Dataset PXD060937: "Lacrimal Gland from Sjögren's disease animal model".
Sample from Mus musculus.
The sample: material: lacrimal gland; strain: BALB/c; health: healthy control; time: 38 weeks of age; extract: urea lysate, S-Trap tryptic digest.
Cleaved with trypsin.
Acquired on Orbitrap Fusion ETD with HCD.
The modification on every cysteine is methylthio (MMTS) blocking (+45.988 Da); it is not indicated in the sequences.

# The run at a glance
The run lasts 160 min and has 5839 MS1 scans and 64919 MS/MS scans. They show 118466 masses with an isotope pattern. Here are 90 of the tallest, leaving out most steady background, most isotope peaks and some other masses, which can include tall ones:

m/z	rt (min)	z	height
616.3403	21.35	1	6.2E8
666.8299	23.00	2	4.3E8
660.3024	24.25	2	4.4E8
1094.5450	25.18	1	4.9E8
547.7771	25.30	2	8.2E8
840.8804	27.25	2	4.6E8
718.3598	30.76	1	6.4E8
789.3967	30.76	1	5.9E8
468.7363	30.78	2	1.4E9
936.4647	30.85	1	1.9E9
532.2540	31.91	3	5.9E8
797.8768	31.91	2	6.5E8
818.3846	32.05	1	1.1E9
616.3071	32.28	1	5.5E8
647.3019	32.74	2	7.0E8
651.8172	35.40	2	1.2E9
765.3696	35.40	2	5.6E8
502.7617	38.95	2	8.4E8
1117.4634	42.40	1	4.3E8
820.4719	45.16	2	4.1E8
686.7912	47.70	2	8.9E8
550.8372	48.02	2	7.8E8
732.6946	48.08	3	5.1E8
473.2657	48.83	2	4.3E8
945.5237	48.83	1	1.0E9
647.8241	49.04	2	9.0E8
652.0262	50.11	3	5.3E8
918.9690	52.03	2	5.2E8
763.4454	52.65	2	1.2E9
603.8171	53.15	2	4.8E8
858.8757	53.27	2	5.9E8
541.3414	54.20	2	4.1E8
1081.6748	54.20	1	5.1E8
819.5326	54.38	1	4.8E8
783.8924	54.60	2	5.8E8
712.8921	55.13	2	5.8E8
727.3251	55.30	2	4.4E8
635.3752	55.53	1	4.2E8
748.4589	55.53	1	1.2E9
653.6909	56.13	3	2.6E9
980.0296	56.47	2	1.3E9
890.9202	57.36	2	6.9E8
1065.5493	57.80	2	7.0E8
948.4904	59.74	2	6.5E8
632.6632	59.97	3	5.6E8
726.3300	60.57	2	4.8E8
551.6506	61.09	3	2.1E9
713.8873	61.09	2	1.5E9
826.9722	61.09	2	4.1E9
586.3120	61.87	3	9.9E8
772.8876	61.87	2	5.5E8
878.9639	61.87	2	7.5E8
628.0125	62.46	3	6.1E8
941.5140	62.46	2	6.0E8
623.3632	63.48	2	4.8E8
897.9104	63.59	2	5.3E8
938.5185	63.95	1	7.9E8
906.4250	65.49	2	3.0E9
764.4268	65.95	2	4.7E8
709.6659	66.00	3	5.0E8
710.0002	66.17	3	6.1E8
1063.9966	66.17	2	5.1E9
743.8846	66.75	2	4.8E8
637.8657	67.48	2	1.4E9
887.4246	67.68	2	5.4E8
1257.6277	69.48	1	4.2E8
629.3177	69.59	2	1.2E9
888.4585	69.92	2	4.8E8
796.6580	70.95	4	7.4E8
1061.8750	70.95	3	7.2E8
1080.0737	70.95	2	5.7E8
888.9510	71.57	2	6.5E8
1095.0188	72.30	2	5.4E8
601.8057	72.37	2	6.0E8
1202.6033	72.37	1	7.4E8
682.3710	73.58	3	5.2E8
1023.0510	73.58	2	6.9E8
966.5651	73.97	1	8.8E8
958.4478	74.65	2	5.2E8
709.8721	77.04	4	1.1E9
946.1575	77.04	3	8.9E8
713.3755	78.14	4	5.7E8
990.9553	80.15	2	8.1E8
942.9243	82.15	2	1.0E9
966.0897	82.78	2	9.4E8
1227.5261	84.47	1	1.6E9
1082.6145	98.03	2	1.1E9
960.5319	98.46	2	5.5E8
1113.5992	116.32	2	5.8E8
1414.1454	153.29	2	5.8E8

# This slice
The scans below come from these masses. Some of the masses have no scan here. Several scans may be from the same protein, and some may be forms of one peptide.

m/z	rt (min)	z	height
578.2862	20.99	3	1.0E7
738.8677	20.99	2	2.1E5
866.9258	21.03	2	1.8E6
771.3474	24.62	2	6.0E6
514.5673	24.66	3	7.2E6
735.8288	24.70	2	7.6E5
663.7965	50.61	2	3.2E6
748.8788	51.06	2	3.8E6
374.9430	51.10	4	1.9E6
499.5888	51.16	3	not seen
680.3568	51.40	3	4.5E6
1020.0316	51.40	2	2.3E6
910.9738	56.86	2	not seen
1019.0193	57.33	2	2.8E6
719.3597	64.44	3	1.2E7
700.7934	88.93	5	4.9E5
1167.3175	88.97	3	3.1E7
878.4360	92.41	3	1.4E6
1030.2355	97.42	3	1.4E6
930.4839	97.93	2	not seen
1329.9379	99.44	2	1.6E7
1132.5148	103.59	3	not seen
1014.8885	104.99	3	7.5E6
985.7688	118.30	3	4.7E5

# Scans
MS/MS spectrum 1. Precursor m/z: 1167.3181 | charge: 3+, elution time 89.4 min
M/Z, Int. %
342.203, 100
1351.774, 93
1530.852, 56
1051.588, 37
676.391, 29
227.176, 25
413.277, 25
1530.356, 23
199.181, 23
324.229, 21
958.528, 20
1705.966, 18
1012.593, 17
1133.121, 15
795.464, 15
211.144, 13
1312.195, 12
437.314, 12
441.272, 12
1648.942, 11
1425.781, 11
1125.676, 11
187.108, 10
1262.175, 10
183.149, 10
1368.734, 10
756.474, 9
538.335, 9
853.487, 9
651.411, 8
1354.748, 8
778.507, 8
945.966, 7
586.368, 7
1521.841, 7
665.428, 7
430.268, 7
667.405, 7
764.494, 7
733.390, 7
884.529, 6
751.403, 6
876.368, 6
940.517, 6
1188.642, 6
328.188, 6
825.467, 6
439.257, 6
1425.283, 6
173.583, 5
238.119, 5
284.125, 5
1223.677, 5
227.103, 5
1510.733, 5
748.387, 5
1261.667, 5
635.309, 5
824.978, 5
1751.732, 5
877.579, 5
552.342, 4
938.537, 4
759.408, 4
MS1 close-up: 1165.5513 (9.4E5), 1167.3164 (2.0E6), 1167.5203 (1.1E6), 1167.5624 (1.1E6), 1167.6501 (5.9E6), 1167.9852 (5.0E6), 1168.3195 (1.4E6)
Proposed peptide: LLDVPILLTEQYPEGLGPTVPELGAQGIRPVSK
Confidence: 99%
Could also be: none found
Protein: Isoc2a protein (Isoc2a, B2RY90)
Assigned peaks:
* 183.149 = int(PI-CO)
* 187.108 = int(VS)
* 199.181 = a2
* 211.144 = int(PI)
* 227.103 = int(PE)
* 227.176 = b2
* 284.125 = int(PEG)
* 324.229 = int(PIL)
* 328.188 = int(LDV)
* 342.203 = b3
* 413.277 = a4
* 430.268 = y4
* 437.314 = int(PILL)
* 439.257 = int(VPEL)
* 441.272 = b4
* 586.368 = y5
* 651.411 = b6
* 667.405 = int(PILLTE)
* 676.391 = y13++
* 756.474 = y7
* 764.494 = b7
* 824.978 = y16++
* 853.487 = y17++
* 877.579 = b8
* 884.529 = y8
* 938.537 = y19++
* 1012.593 = y10
* 1051.588 = y21++
* 1125.676 = y11
* 1133.121 = y22++
* 1188.642 = y23-NH3++
* 1261.667 = y24++
* 1262.175 = y24++ isotope
* 1312.195 = y25++
* 1351.774 = y13
* 1368.734 = y26++
* 1425.283 = y27++
* 1425.781 = y27++ isotope
* 1521.841 = y29-NH3++
* 1530.356 = y29++
* 1530.852 = y29++ isotope
* 1648.942 = y16
* 1705.966 = y17

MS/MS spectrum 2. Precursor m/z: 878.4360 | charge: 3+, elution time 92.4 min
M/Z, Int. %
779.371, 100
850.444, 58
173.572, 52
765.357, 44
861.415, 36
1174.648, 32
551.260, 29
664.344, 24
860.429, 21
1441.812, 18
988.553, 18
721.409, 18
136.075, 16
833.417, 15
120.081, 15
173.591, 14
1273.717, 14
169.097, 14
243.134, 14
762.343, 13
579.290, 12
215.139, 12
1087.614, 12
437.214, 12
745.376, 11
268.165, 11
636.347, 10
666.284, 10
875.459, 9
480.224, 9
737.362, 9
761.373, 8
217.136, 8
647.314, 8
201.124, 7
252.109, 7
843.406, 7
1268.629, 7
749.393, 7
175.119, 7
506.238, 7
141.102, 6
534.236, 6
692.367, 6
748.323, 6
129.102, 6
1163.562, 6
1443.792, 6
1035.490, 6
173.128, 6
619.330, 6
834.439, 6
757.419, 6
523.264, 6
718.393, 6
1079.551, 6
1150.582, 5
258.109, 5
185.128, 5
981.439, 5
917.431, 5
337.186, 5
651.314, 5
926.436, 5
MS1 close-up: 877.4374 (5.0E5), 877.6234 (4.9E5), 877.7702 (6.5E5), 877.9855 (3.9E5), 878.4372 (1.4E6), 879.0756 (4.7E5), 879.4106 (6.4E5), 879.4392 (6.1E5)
Proposed peptide: not identified

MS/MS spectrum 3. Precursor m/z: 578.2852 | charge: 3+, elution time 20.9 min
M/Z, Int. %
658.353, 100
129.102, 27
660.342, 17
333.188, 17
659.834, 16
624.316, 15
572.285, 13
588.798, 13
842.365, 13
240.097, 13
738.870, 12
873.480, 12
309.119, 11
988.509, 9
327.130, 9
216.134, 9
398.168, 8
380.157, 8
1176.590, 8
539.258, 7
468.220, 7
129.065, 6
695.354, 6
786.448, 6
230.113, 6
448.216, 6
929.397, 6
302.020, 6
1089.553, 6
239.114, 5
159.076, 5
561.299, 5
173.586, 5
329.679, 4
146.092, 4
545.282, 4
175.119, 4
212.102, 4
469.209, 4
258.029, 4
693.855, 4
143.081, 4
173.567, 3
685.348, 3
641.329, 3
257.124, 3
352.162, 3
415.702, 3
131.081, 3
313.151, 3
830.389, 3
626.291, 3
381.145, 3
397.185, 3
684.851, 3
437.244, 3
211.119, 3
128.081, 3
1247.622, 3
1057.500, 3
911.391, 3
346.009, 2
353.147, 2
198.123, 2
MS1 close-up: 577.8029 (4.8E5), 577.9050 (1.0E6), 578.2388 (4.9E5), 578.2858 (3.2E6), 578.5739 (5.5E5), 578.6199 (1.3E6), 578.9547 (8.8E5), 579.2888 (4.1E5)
Proposed peptide: QQSAAASTDSKPIDASR
Confidence: 99%
Could also be: none found
Protein: Aminoacyl tRNA synthase complex-interacting multifunctional protein 1 (Aimp1, P31230)
Assigned peaks:
* 131.081 = int(SA-CO)
* 143.081 = int(AA)
* 159.076 = int(SA)
* 175.119 = y1
* 198.123 = int(SK-H2O)
* 212.102 = int(SAA-H2O)
* 216.134 = int(SK)
* 230.113 = int(SAA)
* 239.114 = b2-H2O
* 240.097 = b2-NH3
* 257.124 = b2
* 327.130 = b3-NH3
* 329.679 = y6++
* 333.188 = y3
* 397.185 = b4-H2O
* 398.168 = b4-NH3
* 437.244 = y8++
* 448.216 = y4
* 468.220 = b5-H2O
* 469.209 = b5-NH3
* 539.258 = b6-H2O
* 545.282 = y10++
* 561.299 = y5
* 572.285 = precursor-H2O+++
* 588.798 = y11++
* 624.316 = y12++
* 626.291 = b7-H2O
* 641.329 = y6-NH3
* 658.353 = y6
* 659.834 = y13++
* 660.342 = y13++ isotope
* 695.354 = y14++
* 738.870 = y15++
* 786.448 = y7
* 842.365 = b9-H2O
* 873.480 = y8
* 929.397 = b10-H2O
* 988.509 = y9
* 1057.500 = b11-H2O
* 1089.553 = y10
* 1176.590 = y11
* 1247.622 = y12

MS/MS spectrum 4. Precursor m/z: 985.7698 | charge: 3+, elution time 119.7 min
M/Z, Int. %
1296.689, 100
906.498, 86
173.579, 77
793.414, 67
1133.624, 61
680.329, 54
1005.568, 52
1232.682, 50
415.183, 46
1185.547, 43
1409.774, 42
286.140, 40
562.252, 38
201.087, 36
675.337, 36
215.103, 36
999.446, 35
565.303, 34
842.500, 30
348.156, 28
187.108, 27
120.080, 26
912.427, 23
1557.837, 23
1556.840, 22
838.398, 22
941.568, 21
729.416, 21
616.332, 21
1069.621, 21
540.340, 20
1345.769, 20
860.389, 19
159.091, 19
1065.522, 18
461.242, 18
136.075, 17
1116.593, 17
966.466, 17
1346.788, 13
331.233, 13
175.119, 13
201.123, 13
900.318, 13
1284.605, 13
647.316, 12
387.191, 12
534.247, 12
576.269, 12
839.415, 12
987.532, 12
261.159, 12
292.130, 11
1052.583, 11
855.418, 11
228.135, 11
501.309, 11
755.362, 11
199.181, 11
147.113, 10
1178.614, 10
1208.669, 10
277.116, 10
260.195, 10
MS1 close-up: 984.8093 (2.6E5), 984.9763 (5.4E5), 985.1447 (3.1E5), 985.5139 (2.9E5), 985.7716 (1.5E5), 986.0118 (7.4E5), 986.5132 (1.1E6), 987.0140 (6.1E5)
Proposed peptide: no peptide assigned
A peptide near this m/z would explain some peaks: DVAEFLYQVLIDSM(+15.99)ALK, charge 2, m/z 986.01; its peaks: y1 147.113, b2 215.103, y2 260.195, b3 286.140, y3 331.233, b4 415.183, b5 562.252, y5 565.303, b6 675.337, y6 680.329, y7 793.414, b7 838.398, y8 906.498, y9 1005.568, b9 1065.522, y10 1133.624, b10 1178.614, y11 1296.689, y12 1409.774, y13 1556.840

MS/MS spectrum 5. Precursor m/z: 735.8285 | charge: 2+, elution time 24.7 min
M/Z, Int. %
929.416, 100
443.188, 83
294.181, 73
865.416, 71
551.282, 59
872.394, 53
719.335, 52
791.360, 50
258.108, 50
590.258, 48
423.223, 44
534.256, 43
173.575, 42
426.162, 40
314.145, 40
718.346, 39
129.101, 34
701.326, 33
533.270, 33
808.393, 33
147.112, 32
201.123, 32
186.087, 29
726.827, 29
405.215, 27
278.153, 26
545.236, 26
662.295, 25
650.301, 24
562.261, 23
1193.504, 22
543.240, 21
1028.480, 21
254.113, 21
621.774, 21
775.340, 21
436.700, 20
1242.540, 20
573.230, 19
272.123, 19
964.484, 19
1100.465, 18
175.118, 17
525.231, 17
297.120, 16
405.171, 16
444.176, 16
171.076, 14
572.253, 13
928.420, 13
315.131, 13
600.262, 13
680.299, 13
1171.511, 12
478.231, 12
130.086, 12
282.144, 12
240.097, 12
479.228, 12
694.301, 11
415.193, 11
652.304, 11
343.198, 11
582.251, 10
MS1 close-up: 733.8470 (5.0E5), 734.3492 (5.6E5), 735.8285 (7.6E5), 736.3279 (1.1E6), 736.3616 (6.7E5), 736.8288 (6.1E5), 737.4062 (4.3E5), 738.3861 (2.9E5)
Proposed peptide: EVAAGDHPTDAEMK
Confidence: 99%
Could also be: none found
Protein: Peptidyl-prolyl cis-trans isomerase FKBP4 (Fkbp4, P30416)
Assigned peaks:
* 129.101 = y1-H2O
* 130.086 = y1-NH3
* 147.112 = y1
* 201.123 = a2
* 278.153 = y2
* 282.144 = b3-H2O
* 315.131 = int(AAGD)
* 478.231 = y4
* 525.231 = b6-H2O
* 543.240 = b6
* 621.774 = y12++
* 652.304 = a7
* 662.295 = b7-H2O
* 680.299 = b7
* 694.301 = y6
* 726.827 = precursor-H2O++
* 791.360 = y7
* 928.420 = y8
* 1100.465 = y10
* 1171.511 = y11
* 1193.504 = b12
* 1242.540 = y12

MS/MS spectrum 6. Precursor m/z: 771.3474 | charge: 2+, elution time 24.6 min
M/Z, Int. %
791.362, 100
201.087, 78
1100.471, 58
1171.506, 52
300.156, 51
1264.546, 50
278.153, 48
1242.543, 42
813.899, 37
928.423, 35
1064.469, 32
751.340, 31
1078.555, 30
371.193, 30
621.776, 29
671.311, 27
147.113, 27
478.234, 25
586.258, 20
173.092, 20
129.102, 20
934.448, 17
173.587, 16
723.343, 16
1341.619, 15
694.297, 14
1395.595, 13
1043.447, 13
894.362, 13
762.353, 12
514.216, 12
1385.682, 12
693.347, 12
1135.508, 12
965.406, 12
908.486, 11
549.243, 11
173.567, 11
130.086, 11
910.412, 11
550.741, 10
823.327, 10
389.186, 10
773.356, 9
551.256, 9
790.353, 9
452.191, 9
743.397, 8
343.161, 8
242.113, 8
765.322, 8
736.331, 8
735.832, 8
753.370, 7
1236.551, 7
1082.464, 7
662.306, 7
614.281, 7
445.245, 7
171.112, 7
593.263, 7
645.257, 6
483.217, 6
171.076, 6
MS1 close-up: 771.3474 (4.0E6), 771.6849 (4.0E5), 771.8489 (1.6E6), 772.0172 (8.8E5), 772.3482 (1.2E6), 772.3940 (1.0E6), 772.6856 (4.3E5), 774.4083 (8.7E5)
Relative to scan 5, the neutral mass is about 71.04 Da heavier. Shared peaks include scan 5's y2, y4, y7, y8, y10, y11, y12 and y12++. Shifted by that mass: scan 5's b6 to 614.281 (b7 here), b7 to 751.340 (b8 here), b12 to 1264.546 (b13 here).
Proposed peptide: AEVAAGDHPTDAEMK
Confidence: 99%
Could also be: none found
Protein: Peptidyl-prolyl cis-trans isomerase FKBP4 (Fkbp4, P30416)
Assigned peaks:
* 129.102 = y1-H2O
* 130.086 = y1-NH3
* 147.113 = y1
* 171.112 = int(VA)
* 173.092 = a2
* 201.087 = b2
* 278.153 = y2
* 300.156 = b3
* 371.193 = b4
* 389.186 = y3-H2O
* 478.234 = y4
* 514.216 = int(PTDAE)
* 550.741 = y10++
* 586.258 = y11++
* 593.263 = y5
* 614.281 = b7
* 621.776 = y12++
* 645.257 = int(PTDAEM)
* 662.306 = y13-H2O++
* 671.311 = y13++
* 723.343 = a8
* 735.832 = y14++
* 736.331 = y14++ isotope
* 751.340 = b8
* 762.353 = precursor-H2O++
* 773.356 = y7-H2O
* 791.362 = y7
* 910.412 = y8-H2O
* 928.423 = y8
* 1043.447 = y9
* 1064.469 = b11
* 1082.464 = y10-H2O
* 1100.471 = y10
* 1135.508 = b12
* 1171.506 = y11
* 1236.551 = a13
* 1242.543 = y12
* 1264.546 = b13
* 1341.619 = y13
* 1395.595 = b14

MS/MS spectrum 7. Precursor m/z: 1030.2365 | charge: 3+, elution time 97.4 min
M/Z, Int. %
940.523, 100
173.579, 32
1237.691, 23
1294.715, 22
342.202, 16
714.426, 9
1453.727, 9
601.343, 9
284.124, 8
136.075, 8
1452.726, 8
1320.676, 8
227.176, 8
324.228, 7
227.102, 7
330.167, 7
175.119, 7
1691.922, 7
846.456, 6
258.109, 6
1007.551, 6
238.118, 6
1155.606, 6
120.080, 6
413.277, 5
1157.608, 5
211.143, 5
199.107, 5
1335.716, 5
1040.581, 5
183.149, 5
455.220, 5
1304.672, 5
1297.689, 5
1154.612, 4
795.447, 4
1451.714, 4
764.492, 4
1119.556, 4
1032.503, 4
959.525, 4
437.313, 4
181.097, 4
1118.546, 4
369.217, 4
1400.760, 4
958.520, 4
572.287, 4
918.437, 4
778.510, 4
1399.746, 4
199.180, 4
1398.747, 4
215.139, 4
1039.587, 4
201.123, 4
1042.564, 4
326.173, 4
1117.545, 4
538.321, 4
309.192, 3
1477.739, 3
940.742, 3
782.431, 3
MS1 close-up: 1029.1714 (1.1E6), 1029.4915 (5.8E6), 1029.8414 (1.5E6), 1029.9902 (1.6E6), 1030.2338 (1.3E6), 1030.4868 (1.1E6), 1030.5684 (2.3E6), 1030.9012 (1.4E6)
Relative to scan 1, this peptide measures about 411.24 Da lighter. Shared peaks include scan 1's b2, b3 and b7. Moved by the same mass: that scan's y5 to 175.119 (y1 here), y10 to 601.343 (y6 here), y11 to 714.426 (y7 here), y13 to 940.523 (y9 here), y16 to 1237.691 (y12 here).
Proposed peptide: LLDVPILLTEQYPEGLGPTVPELGAQGIR
Confidence: 90%
Could also be: none found
Protein: Isoc2a protein (Isoc2a, B2RY90)
Assigned peaks:
* 136.075 = immonium Y
* 175.119 = y1
* 181.097 = int(PT-H2O)
* 183.149 = int(PI-CO)
* 199.107 = int(PT)
* 199.180 = a2
* 201.123 = int(TV)
* 211.143 = int(PI)
* 215.139 = int(LT)
* 227.102 = int(PE)
* 227.176 = b2
* 258.109 = int(EQ)
* 284.124 = int(PEG)
* 324.228 = int(PIL)
* 326.173 = int(VPE)
* 342.202 = b3
* 437.313 = int(PILL)
* 538.321 = b5
* 601.343 = y6
* 714.426 = y7
* 764.492 = b7
* 940.523 = y9
* 1039.587 = y10
* 1237.691 = y12
* 1294.715 = y13

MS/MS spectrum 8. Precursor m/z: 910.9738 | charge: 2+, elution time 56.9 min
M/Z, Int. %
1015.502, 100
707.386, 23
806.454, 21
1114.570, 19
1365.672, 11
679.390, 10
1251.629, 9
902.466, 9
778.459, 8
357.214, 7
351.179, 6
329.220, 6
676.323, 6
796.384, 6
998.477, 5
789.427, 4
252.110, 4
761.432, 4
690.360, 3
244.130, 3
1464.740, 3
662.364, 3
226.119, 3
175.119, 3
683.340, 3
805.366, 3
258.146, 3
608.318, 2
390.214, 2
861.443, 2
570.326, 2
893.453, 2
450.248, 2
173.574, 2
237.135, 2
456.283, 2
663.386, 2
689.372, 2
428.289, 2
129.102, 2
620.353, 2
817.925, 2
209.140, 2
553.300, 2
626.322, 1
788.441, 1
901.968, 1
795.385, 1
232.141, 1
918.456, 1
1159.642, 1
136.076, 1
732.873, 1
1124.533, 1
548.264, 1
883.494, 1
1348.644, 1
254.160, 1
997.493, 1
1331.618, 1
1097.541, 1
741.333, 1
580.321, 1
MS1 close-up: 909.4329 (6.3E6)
Proposed peptide: VSGLVNHVPLEQMQNR
Confidence: 99%
Could also be: none found
Protein: Aminoacyl tRNA synthase complex-interacting multifunctional protein 1 (Aimp1, P31230)
Assigned peaks:
* 175.119 = y1
* 209.140 = int(HV-CO)
* 226.119 = b3-H2O
* 237.135 = int(HV)
* 244.130 = b3
* 252.110 = int(NH)
* 258.146 = int(SGL)
* 329.220 = a4
* 351.179 = int(VNH)
* 357.214 = b4
* 428.289 = a5
* 450.248 = int(VNHV)
* 456.283 = b5
* 548.264 = y4
* 553.300 = b6-NH3
* 570.326 = b6
* 626.322 = y10++
* 676.323 = y5
* 679.390 = a7
* 683.340 = y11++
* 689.372 = b7-H2O
* 690.360 = b7-NH3
* 707.386 = b7
* 732.873 = y12++
* 778.459 = a8
* 788.441 = b8-H2O
* 805.366 = y6
* 806.454 = b8
* 817.925 = y14++
* 861.443 = y15++
* 901.968 = precursor-H2O++
* 902.466 = precursor-NH3++
* 918.456 = y7
* 997.493 = y8-H2O
* 998.477 = y8-NH3
* 1015.502 = y8
* 1097.541 = y9-NH3
* 1114.570 = y9
* 1251.629 = y10
* 1348.644 = y11-NH3
* 1365.672 = y11
* 1464.740 = y12

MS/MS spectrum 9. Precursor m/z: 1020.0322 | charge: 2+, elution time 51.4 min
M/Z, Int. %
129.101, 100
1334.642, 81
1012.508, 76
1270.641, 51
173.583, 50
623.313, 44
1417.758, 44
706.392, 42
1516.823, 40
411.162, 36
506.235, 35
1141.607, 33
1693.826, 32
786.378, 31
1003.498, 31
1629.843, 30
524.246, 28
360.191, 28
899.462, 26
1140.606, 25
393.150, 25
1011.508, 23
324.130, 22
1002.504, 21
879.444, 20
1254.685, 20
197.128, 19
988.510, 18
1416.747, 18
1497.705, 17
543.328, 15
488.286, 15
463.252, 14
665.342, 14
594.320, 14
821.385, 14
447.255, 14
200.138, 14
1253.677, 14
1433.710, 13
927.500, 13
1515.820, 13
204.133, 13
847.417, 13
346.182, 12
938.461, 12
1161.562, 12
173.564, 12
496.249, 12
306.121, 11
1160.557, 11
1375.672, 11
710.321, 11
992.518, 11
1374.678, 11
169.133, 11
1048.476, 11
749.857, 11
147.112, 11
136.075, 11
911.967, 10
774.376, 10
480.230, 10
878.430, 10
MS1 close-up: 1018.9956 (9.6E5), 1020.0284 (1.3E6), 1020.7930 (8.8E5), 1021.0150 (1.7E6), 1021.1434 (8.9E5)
Proposed peptide: GEHSIVYLKPSYAFGSVGK
Confidence: 99%
Could also be: none found
Protein: Peptidyl-prolyl cis-trans isomerase FKBP4 (Fkbp4, P30416)
Assigned peaks:
* 129.101 = y1-H2O
* 136.075 = immonium Y
* 147.112 = y1
* 204.133 = y2
* 306.121 = b3-H2O
* 324.130 = b3
* 393.150 = b4-H2O
* 411.162 = b4
* 447.255 = y5
* 463.252 = int(SIVY)
* 496.249 = a5
* 506.235 = b5-H2O
* 524.246 = b5
* 594.320 = y6
* 623.313 = b6
* 786.378 = b7
* 899.462 = b8
* 938.461 = b18-NH3++
* 1011.508 = precursor-NH3++
* 1012.508 = y10
* 1140.606 = y11
* 1141.607 = y11 isotope
* 1253.677 = y12
* 1254.685 = y12 isotope
* 1416.747 = y13
* 1515.820 = y14

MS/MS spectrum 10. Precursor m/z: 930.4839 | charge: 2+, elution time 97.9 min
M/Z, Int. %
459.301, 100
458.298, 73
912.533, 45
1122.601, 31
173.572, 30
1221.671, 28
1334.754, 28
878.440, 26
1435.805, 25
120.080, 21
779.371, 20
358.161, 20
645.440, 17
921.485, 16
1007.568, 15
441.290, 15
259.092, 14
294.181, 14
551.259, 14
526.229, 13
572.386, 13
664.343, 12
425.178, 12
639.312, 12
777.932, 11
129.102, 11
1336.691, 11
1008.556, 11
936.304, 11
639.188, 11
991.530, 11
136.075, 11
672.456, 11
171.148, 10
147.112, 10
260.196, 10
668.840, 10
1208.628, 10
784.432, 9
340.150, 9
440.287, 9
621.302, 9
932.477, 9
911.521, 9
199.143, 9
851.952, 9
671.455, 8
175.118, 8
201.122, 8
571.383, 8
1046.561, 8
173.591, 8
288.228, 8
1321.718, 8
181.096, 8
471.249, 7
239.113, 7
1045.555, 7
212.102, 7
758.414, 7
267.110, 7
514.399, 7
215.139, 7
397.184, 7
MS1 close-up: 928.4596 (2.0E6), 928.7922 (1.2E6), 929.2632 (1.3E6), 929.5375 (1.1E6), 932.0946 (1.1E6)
Proposed peptide: SAEHTLVDMVQLLFTR
Confidence: 90%
Could also be: none found
Protein: Golgi-specific brefeldin A-resistance guanine nucleotide exchange factor 1 (Gbf1, Q6DFZ1)
Assigned peaks:
* 120.080 = immonium F
* 175.118 = y1
* 397.184 = a4
* 425.178 = b4
* 526.229 = b5
* 621.302 = b6-H2O
* 639.312 = b6
* 777.932 = y13-H2O++
* 921.485 = precursor-H2O++
* 1007.568 = y8
* 1122.601 = y9
* 1221.671 = y10
* 1334.754 = y11
* 1435.805 = y12

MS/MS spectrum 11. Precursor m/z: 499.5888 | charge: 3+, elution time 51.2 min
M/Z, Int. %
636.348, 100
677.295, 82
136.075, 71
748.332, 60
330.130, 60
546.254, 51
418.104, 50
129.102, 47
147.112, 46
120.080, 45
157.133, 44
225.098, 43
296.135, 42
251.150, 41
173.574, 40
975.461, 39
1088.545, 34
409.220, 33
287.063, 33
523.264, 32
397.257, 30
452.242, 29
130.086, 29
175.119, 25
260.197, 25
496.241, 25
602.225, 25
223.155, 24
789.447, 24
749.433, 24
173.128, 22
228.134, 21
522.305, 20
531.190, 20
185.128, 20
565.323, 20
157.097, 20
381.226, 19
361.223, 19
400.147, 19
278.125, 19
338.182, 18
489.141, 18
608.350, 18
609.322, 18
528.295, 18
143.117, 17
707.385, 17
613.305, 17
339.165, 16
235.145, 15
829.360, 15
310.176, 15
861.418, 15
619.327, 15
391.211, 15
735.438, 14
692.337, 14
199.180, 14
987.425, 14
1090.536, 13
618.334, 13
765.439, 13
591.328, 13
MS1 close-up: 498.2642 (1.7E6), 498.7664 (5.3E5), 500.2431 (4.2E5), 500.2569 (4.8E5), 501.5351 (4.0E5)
Proposed peptide: LASHLNLAMCHLK
Confidence: 99%
Could also be: none found
Protein: Peptidyl-prolyl cis-trans isomerase FKBP4 (Fkbp4, P30416)
Assigned peaks:
* 129.102 = y1-H2O
* 130.086 = y1-NH3
* 147.112 = y1
* 157.133 = a2
* 185.128 = b2
* 260.197 = y2
* 278.125 = int(ASH-H2O)
* 296.135 = int(ASH)
* 338.182 = int(SHL)
* 381.226 = a4
* 391.211 = b4-H2O
* 397.257 = y3
* 400.147 = int(CHL)
* 409.220 = b4
* 418.104 = int(MCH)
* 489.141 = int(AMCH)
* 522.305 = b5
* 531.190 = int(MCHL)
* 546.254 = y4
* 608.350 = a6
* 613.305 = y10++
* 618.334 = b6-H2O
* 619.327 = b6-NH3
* 636.348 = b6
* 677.295 = y5
* 692.337 = y12++
* 748.332 = y6
* 749.433 = b7
* 861.418 = y7
* 975.461 = y8
* 1088.545 = y9

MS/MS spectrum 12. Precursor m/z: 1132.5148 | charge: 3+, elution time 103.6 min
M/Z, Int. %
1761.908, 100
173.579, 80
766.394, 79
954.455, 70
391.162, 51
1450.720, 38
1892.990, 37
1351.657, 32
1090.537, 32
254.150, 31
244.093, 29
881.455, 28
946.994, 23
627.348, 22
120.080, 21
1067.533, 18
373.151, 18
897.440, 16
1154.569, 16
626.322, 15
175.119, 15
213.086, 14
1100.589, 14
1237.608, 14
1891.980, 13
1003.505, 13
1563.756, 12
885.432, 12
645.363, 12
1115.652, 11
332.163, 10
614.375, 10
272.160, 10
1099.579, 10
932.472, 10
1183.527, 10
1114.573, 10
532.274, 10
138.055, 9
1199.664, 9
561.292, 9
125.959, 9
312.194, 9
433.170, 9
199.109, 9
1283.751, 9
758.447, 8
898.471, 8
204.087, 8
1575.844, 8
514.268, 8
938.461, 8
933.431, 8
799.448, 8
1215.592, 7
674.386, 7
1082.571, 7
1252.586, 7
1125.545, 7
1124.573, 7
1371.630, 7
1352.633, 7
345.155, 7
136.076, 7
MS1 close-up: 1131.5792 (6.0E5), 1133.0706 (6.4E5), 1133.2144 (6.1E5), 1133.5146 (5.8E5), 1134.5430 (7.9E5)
Proposed peptide: DLPDFPSINVDPAGLDDEDDTSIGMPSLMYR
Confidence: 60%
Could also be: anything else (40%)
Protein: Reticulophagy regulator 3 (Retreg3, Q9CQV4), if the peptide is right
Assigned peaks:
* 120.080 = immonium F
* 136.076 = immonium Y
* 175.119 = y1
* 332.163 = int(FPS)
* 373.151 = int(GMPS)
* 766.394 = y6
* 885.432 = b8
* 897.440 = y7
* 954.455 = y8
* 1067.533 = y9
* 1154.569 = y10
* 1237.608 = y11-H2O
* 1352.633 = y12-H2O
Another precursor seems to contribute: ENFIPTIVNFSAEEISDAIR, charge 2, m/z 1133.07; its peaks: b2 244.093, b3 391.162, y6 674.386, y8 932.472, y9 1003.505, y10 1090.537, y12 1351.657, y13 1450.720, y16 1761.908

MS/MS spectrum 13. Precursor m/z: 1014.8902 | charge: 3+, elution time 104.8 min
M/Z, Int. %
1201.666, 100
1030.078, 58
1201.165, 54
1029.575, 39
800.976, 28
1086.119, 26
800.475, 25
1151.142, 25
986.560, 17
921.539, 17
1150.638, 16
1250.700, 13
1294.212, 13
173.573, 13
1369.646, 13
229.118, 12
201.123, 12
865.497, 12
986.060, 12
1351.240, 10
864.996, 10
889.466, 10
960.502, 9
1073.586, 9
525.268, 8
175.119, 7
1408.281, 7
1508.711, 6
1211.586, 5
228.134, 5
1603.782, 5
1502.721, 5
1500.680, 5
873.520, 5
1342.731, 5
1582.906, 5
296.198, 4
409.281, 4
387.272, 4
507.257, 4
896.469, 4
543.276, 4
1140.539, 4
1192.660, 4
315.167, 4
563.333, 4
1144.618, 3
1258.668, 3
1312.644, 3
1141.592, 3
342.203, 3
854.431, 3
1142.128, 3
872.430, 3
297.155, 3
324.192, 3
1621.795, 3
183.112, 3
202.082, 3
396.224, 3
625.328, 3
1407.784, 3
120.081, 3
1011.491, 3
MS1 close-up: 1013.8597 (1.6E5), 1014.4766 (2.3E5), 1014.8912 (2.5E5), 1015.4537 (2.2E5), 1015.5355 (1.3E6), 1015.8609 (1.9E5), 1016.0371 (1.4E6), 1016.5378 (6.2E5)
Proposed peptide: EVLNSVTELSEIEPNVFLRPFLEVIR
Confidence: 99%
Could also be: none found
Protein: Golgi-specific brefeldin A-resistance guanine nucleotide exchange factor 1 (Gbf1, Q6DFZ1)
Assigned peaks:
* 120.081 = immonium F
* 175.119 = y1
* 201.123 = a2
* 202.082 = int(NS)
* 228.134 = int(LN)
* 229.118 = b2
* 297.155 = int(LNS-H2O)
* 315.167 = int(LNS)
* 324.192 = b3-H2O
* 342.203 = b3
* 387.272 = y3
* 525.268 = b5-H2O
* 543.276 = b5
* 800.475 = y13++
* 800.976 = y13++ isotope
* 854.431 = b8-H2O
* 864.996 = y14++
* 865.497 = y14++ isotope
* 872.430 = b8
* 873.520 = y7
* 921.539 = y15++
* 986.060 = y16++
* 986.560 = y16++ isotope
* 1029.575 = y17++
* 1030.078 = y17++ isotope
* 1086.119 = y18++
* 1142.128 = y19-NH3++
* 1150.638 = y19++
* 1151.142 = y19++ isotope
* 1192.660 = y20-NH3++
* 1201.165 = y20++
* 1201.666 = y20++ isotope
* 1250.700 = y21++
* 1294.212 = y22++
* 1342.731 = y23-NH3++
* 1351.240 = y23++
* 1407.784 = y24++
* 1408.281 = y24++ isotope
* 1582.906 = y13-NH3
Another precursor seems to contribute: LISLTDENALAGNEELTVK, charge 2, m/z 1015.54; its peaks: y8 889.466, y9 960.502, y10 1073.586, y11 1144.618, y12 1258.668, y15 1603.782

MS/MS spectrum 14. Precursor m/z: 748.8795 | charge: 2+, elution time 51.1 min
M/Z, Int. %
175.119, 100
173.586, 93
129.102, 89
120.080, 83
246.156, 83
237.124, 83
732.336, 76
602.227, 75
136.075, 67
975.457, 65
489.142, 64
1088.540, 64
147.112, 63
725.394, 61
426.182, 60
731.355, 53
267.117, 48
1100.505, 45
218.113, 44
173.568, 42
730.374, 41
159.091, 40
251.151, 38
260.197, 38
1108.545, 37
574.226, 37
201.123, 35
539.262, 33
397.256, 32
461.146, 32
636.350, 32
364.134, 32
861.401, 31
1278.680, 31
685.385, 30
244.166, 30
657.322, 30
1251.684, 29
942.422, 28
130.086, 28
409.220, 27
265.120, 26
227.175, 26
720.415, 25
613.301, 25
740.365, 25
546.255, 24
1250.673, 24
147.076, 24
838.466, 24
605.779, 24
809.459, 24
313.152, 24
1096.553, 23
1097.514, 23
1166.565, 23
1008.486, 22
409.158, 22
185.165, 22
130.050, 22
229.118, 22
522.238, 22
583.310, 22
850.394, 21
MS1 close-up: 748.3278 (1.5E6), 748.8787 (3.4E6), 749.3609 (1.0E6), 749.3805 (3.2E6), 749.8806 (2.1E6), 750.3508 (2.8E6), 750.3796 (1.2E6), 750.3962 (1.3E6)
The same neutral mass as scan 11, in a different charge state and at about the same time. Shared peaks include that scan's y1, y2, y3, y4, y7, y8, y9 and y10++.
Proposed peptide: LASHLNLAMCHLK
Confidence: 99%
Could also be: none found
Protein: Peptidyl-prolyl cis-trans isomerase FKBP4 (Fkbp4, P30416)
Assigned peaks:
* 129.102 = y1-H2O
* 130.086 = y1-NH3
* 147.112 = y1
* 244.166 = a3
* 260.197 = y2
* 397.256 = y3
* 409.220 = b4
* 489.142 = int(AMCH)
* 546.255 = y4
* 613.301 = y10++
* 636.350 = b6
* 740.365 = precursor-NH3++
* 861.401 = y7
* 975.457 = y8
* 1088.540 = y9
* 1100.505 = b10

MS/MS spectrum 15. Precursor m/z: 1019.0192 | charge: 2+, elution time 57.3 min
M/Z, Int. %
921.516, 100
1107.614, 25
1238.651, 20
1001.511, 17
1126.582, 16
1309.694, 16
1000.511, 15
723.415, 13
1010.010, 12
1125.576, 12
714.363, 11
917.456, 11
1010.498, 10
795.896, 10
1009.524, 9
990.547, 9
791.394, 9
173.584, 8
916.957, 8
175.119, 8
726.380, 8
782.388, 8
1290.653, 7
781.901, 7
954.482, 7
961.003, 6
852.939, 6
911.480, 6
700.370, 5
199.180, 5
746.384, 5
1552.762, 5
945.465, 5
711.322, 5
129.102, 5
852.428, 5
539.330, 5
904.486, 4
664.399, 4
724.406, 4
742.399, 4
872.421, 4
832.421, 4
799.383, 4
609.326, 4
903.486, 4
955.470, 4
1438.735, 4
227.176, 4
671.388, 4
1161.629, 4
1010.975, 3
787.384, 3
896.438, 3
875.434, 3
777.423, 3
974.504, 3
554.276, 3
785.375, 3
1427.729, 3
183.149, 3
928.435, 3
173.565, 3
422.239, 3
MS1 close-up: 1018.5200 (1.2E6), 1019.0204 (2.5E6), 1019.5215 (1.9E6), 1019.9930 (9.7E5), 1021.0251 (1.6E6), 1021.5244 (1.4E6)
Proposed peptide: LLEENEAMSVPTPSPAPVR
Confidence: 99%
Could also be: none found
Protein: BAR/IMD domain-containing adapter protein 2-like 1 (Baiap2l1, Q9DBJ3)
Assigned peaks:
* 175.119 = y1
* 199.180 = a2
* 227.176 = b2
* 539.330 = y5
* 711.322 = b6-NH3
* 723.415 = y7
* 799.383 = b7
* 904.486 = y9-NH3
* 921.516 = y9
* 1010.010 = precursor-H2O++
* 1010.498 = precursor-NH3++
* 1107.614 = y11
* 1238.651 = y12
* 1309.694 = y13
* 1438.735 = y14

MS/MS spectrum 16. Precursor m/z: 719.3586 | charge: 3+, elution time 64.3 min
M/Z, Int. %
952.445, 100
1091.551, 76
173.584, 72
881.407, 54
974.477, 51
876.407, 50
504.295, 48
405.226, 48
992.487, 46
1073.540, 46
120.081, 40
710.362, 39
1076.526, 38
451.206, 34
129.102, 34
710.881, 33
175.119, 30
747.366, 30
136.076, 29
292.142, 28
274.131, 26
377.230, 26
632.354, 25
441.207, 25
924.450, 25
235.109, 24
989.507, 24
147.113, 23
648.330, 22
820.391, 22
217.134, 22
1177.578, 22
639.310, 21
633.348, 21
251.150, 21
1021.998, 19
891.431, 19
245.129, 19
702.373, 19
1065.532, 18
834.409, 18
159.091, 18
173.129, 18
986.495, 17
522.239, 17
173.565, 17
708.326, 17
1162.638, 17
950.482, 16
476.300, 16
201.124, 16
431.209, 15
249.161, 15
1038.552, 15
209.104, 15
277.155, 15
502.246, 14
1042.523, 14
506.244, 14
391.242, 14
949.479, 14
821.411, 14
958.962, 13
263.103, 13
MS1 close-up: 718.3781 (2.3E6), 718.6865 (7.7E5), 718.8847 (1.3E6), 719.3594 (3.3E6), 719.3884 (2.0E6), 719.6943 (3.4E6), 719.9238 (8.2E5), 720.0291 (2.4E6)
Proposed peptide: not identified

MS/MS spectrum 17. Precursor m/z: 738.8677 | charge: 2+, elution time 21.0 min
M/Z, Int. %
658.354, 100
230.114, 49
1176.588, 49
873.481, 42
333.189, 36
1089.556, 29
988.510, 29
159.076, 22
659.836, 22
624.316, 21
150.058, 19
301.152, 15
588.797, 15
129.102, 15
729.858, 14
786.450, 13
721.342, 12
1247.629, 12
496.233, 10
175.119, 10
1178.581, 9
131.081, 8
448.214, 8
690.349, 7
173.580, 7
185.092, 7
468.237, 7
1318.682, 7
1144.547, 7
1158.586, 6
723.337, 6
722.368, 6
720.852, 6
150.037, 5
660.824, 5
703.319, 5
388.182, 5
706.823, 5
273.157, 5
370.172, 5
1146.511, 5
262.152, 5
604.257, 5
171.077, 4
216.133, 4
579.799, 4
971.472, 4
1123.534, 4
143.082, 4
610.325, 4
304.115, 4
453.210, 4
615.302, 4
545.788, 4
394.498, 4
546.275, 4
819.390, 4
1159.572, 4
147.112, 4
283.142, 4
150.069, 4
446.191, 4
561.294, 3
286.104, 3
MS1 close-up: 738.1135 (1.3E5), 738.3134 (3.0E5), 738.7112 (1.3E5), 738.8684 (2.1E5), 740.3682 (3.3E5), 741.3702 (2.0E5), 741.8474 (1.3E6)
Relative to scan 3, the neutral mass is about 256.11 Da lighter. The two peak together, so the shorter may have broken off the longer in the ion source. Shared peaks include that scan's y8, y9, y10, y11, y11++, y12, y12++ and y13++.
Proposed peptide: SAAASTDSKPIDASR
Confidence: 99%
Could also be: none found
Protein: Aminoacyl tRNA synthase complex-interacting multifunctional protein 1 (Aimp1, P31230)
Assigned peaks:
* 131.081 = a2
* 143.082 = int(AA)
* 159.076 = b2
* 175.119 = y1
* 216.133 = int(SK)
* 230.114 = b3
* 262.152 = y2
* 273.157 = a4
* 283.142 = b4-H2O
* 286.104 = int(STD-H2O)
* 301.152 = b4
* 304.115 = int(STD)
* 333.189 = y3
* 370.172 = b5-H2O
* 388.182 = b5
* 448.214 = y4
* 561.294 = y5
* 579.799 = y11-H2O++
* 588.797 = y11++
* 604.257 = b7
* 615.302 = y12-H2O++
* 624.316 = y12++
* 658.354 = y6
* 659.836 = y13++
* 729.858 = precursor-H2O++
* 786.450 = y7
* 819.390 = b9
* 873.481 = y8
* 971.472 = y9-NH3
* 988.510 = y9
* 1089.556 = y10
* 1144.547 = b12
* 1158.586 = y11-H2O
* 1159.572 = y11-NH3
* 1176.588 = y11
* 1247.629 = y12
* 1318.682 = y13

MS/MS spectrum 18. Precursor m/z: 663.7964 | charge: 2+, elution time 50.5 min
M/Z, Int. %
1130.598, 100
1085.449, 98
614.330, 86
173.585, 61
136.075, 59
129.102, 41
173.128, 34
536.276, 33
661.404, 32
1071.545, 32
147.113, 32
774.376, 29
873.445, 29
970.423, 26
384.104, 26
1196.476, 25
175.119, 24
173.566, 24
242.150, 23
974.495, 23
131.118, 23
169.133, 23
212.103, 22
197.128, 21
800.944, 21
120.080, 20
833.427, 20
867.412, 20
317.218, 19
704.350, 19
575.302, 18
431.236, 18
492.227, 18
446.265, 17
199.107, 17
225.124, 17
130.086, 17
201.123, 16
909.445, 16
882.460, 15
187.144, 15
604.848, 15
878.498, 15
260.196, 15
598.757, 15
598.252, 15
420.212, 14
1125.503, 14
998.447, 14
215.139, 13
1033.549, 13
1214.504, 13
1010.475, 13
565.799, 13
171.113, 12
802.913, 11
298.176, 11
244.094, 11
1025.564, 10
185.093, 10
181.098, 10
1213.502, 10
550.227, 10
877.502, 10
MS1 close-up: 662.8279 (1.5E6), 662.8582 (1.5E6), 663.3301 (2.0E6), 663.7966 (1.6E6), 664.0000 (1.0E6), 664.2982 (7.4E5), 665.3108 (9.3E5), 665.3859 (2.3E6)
Proposed peptide: IQDSFTSEEDR
Confidence: 55%
Could also be: anything else (45%)
Protein: Partitioning defective 3 homolog (Pard3, Q99NH2), if the peptide is right
Assigned peaks:
* 120.080 = immonium F
* 175.119 = y1
* 225.124 = b2-NH3
* 242.150 = b2
* 598.252 = y10-H2O++
* 598.757 = y10-H2O++ isotope
* 970.423 = y8
* 1085.449 = y9
* 1196.476 = y10-NH3
* 1213.502 = y10
* 1214.504 = y10 isotope

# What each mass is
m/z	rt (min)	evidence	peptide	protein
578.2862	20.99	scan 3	QQSAAASTDSKPIDASR	Aimp1
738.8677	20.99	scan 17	SAAASTDSKPIDASR	Aimp1
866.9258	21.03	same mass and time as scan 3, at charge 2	QQSAAASTDSKPIDASR	Aimp1
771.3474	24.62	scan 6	AEVAAGDHPTDAEMK	Fkbp4
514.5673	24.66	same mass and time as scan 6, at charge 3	AEVAAGDHPTDAEMK	Fkbp4
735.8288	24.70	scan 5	EVAAGDHPTDAEMK	Fkbp4
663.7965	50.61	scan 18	IQDSFTSEEDR (uncertain)	Pard3, if the peptide is right
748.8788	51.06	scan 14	LASHLNLAMCHLK	Fkbp4
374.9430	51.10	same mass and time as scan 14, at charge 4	LASHLNLAMCHLK	Fkbp4
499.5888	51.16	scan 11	LASHLNLAMCHLK	Fkbp4
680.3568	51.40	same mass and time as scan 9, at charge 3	GEHSIVYLKPSYAFGSVGK	Fkbp4
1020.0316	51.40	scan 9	GEHSIVYLKPSYAFGSVGK	Fkbp4
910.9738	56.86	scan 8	VSGLVNHVPLEQMQNR	Aimp1
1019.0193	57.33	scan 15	LLEENEAMSVPTPSPAPVR	Baiap2l1
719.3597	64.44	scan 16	unknown	-
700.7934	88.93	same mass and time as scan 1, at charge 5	LLDVPILLTEQYPEGLGPTVPELGAQGIRPVSK	Isoc2a
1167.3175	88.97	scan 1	LLDVPILLTEQYPEGLGPTVPELGAQGIRPVSK	Isoc2a
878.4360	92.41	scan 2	unknown	-
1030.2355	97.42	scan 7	LLDVPILLTEQYPEGLGPTVPELGAQGIR	Isoc2a
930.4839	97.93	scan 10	SAEHTLVDMVQLLFTR	Gbf1
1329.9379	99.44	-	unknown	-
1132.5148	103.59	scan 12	DLPDFPSINVDPAGLDDEDDTSIGMPSLMYR (uncertain)	Retreg3, if the peptide is right
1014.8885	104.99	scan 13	EVLNSVTELSEIEPNVFLRPFLEVIR	Gbf1
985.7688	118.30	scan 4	unknown	-

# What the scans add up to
- Scans 1 and 7: 2 peptides of Isoc2a protein (Isoc2a, B2RY90). These scans cover residues 50-82 of its 206 residues.
- Scans 3, 8 and 17: 3 peptides of Aminoacyl tRNA synthase complex-interacting multifunctional protein 1 (Aimp1, P31230). These scans cover residues 136-152 and 188-203 of its 310 residues.
- Scans 5, 6, 9, 11 and 14: 4 peptides of Peptidyl-prolyl cis-trans isomerase FKBP4 (Fkbp4, P30416). These scans cover residues 214-232, 319-331 and 427-441 of its 458 residues.
- Scans 10 and 13: 2 peptides of Golgi-specific brefeldin A-resistance guanine nucleotide exchange factor 1 (Gbf1, Q6DFZ1). These scans cover residues 48-73 and 180-195 of its 1861 residues.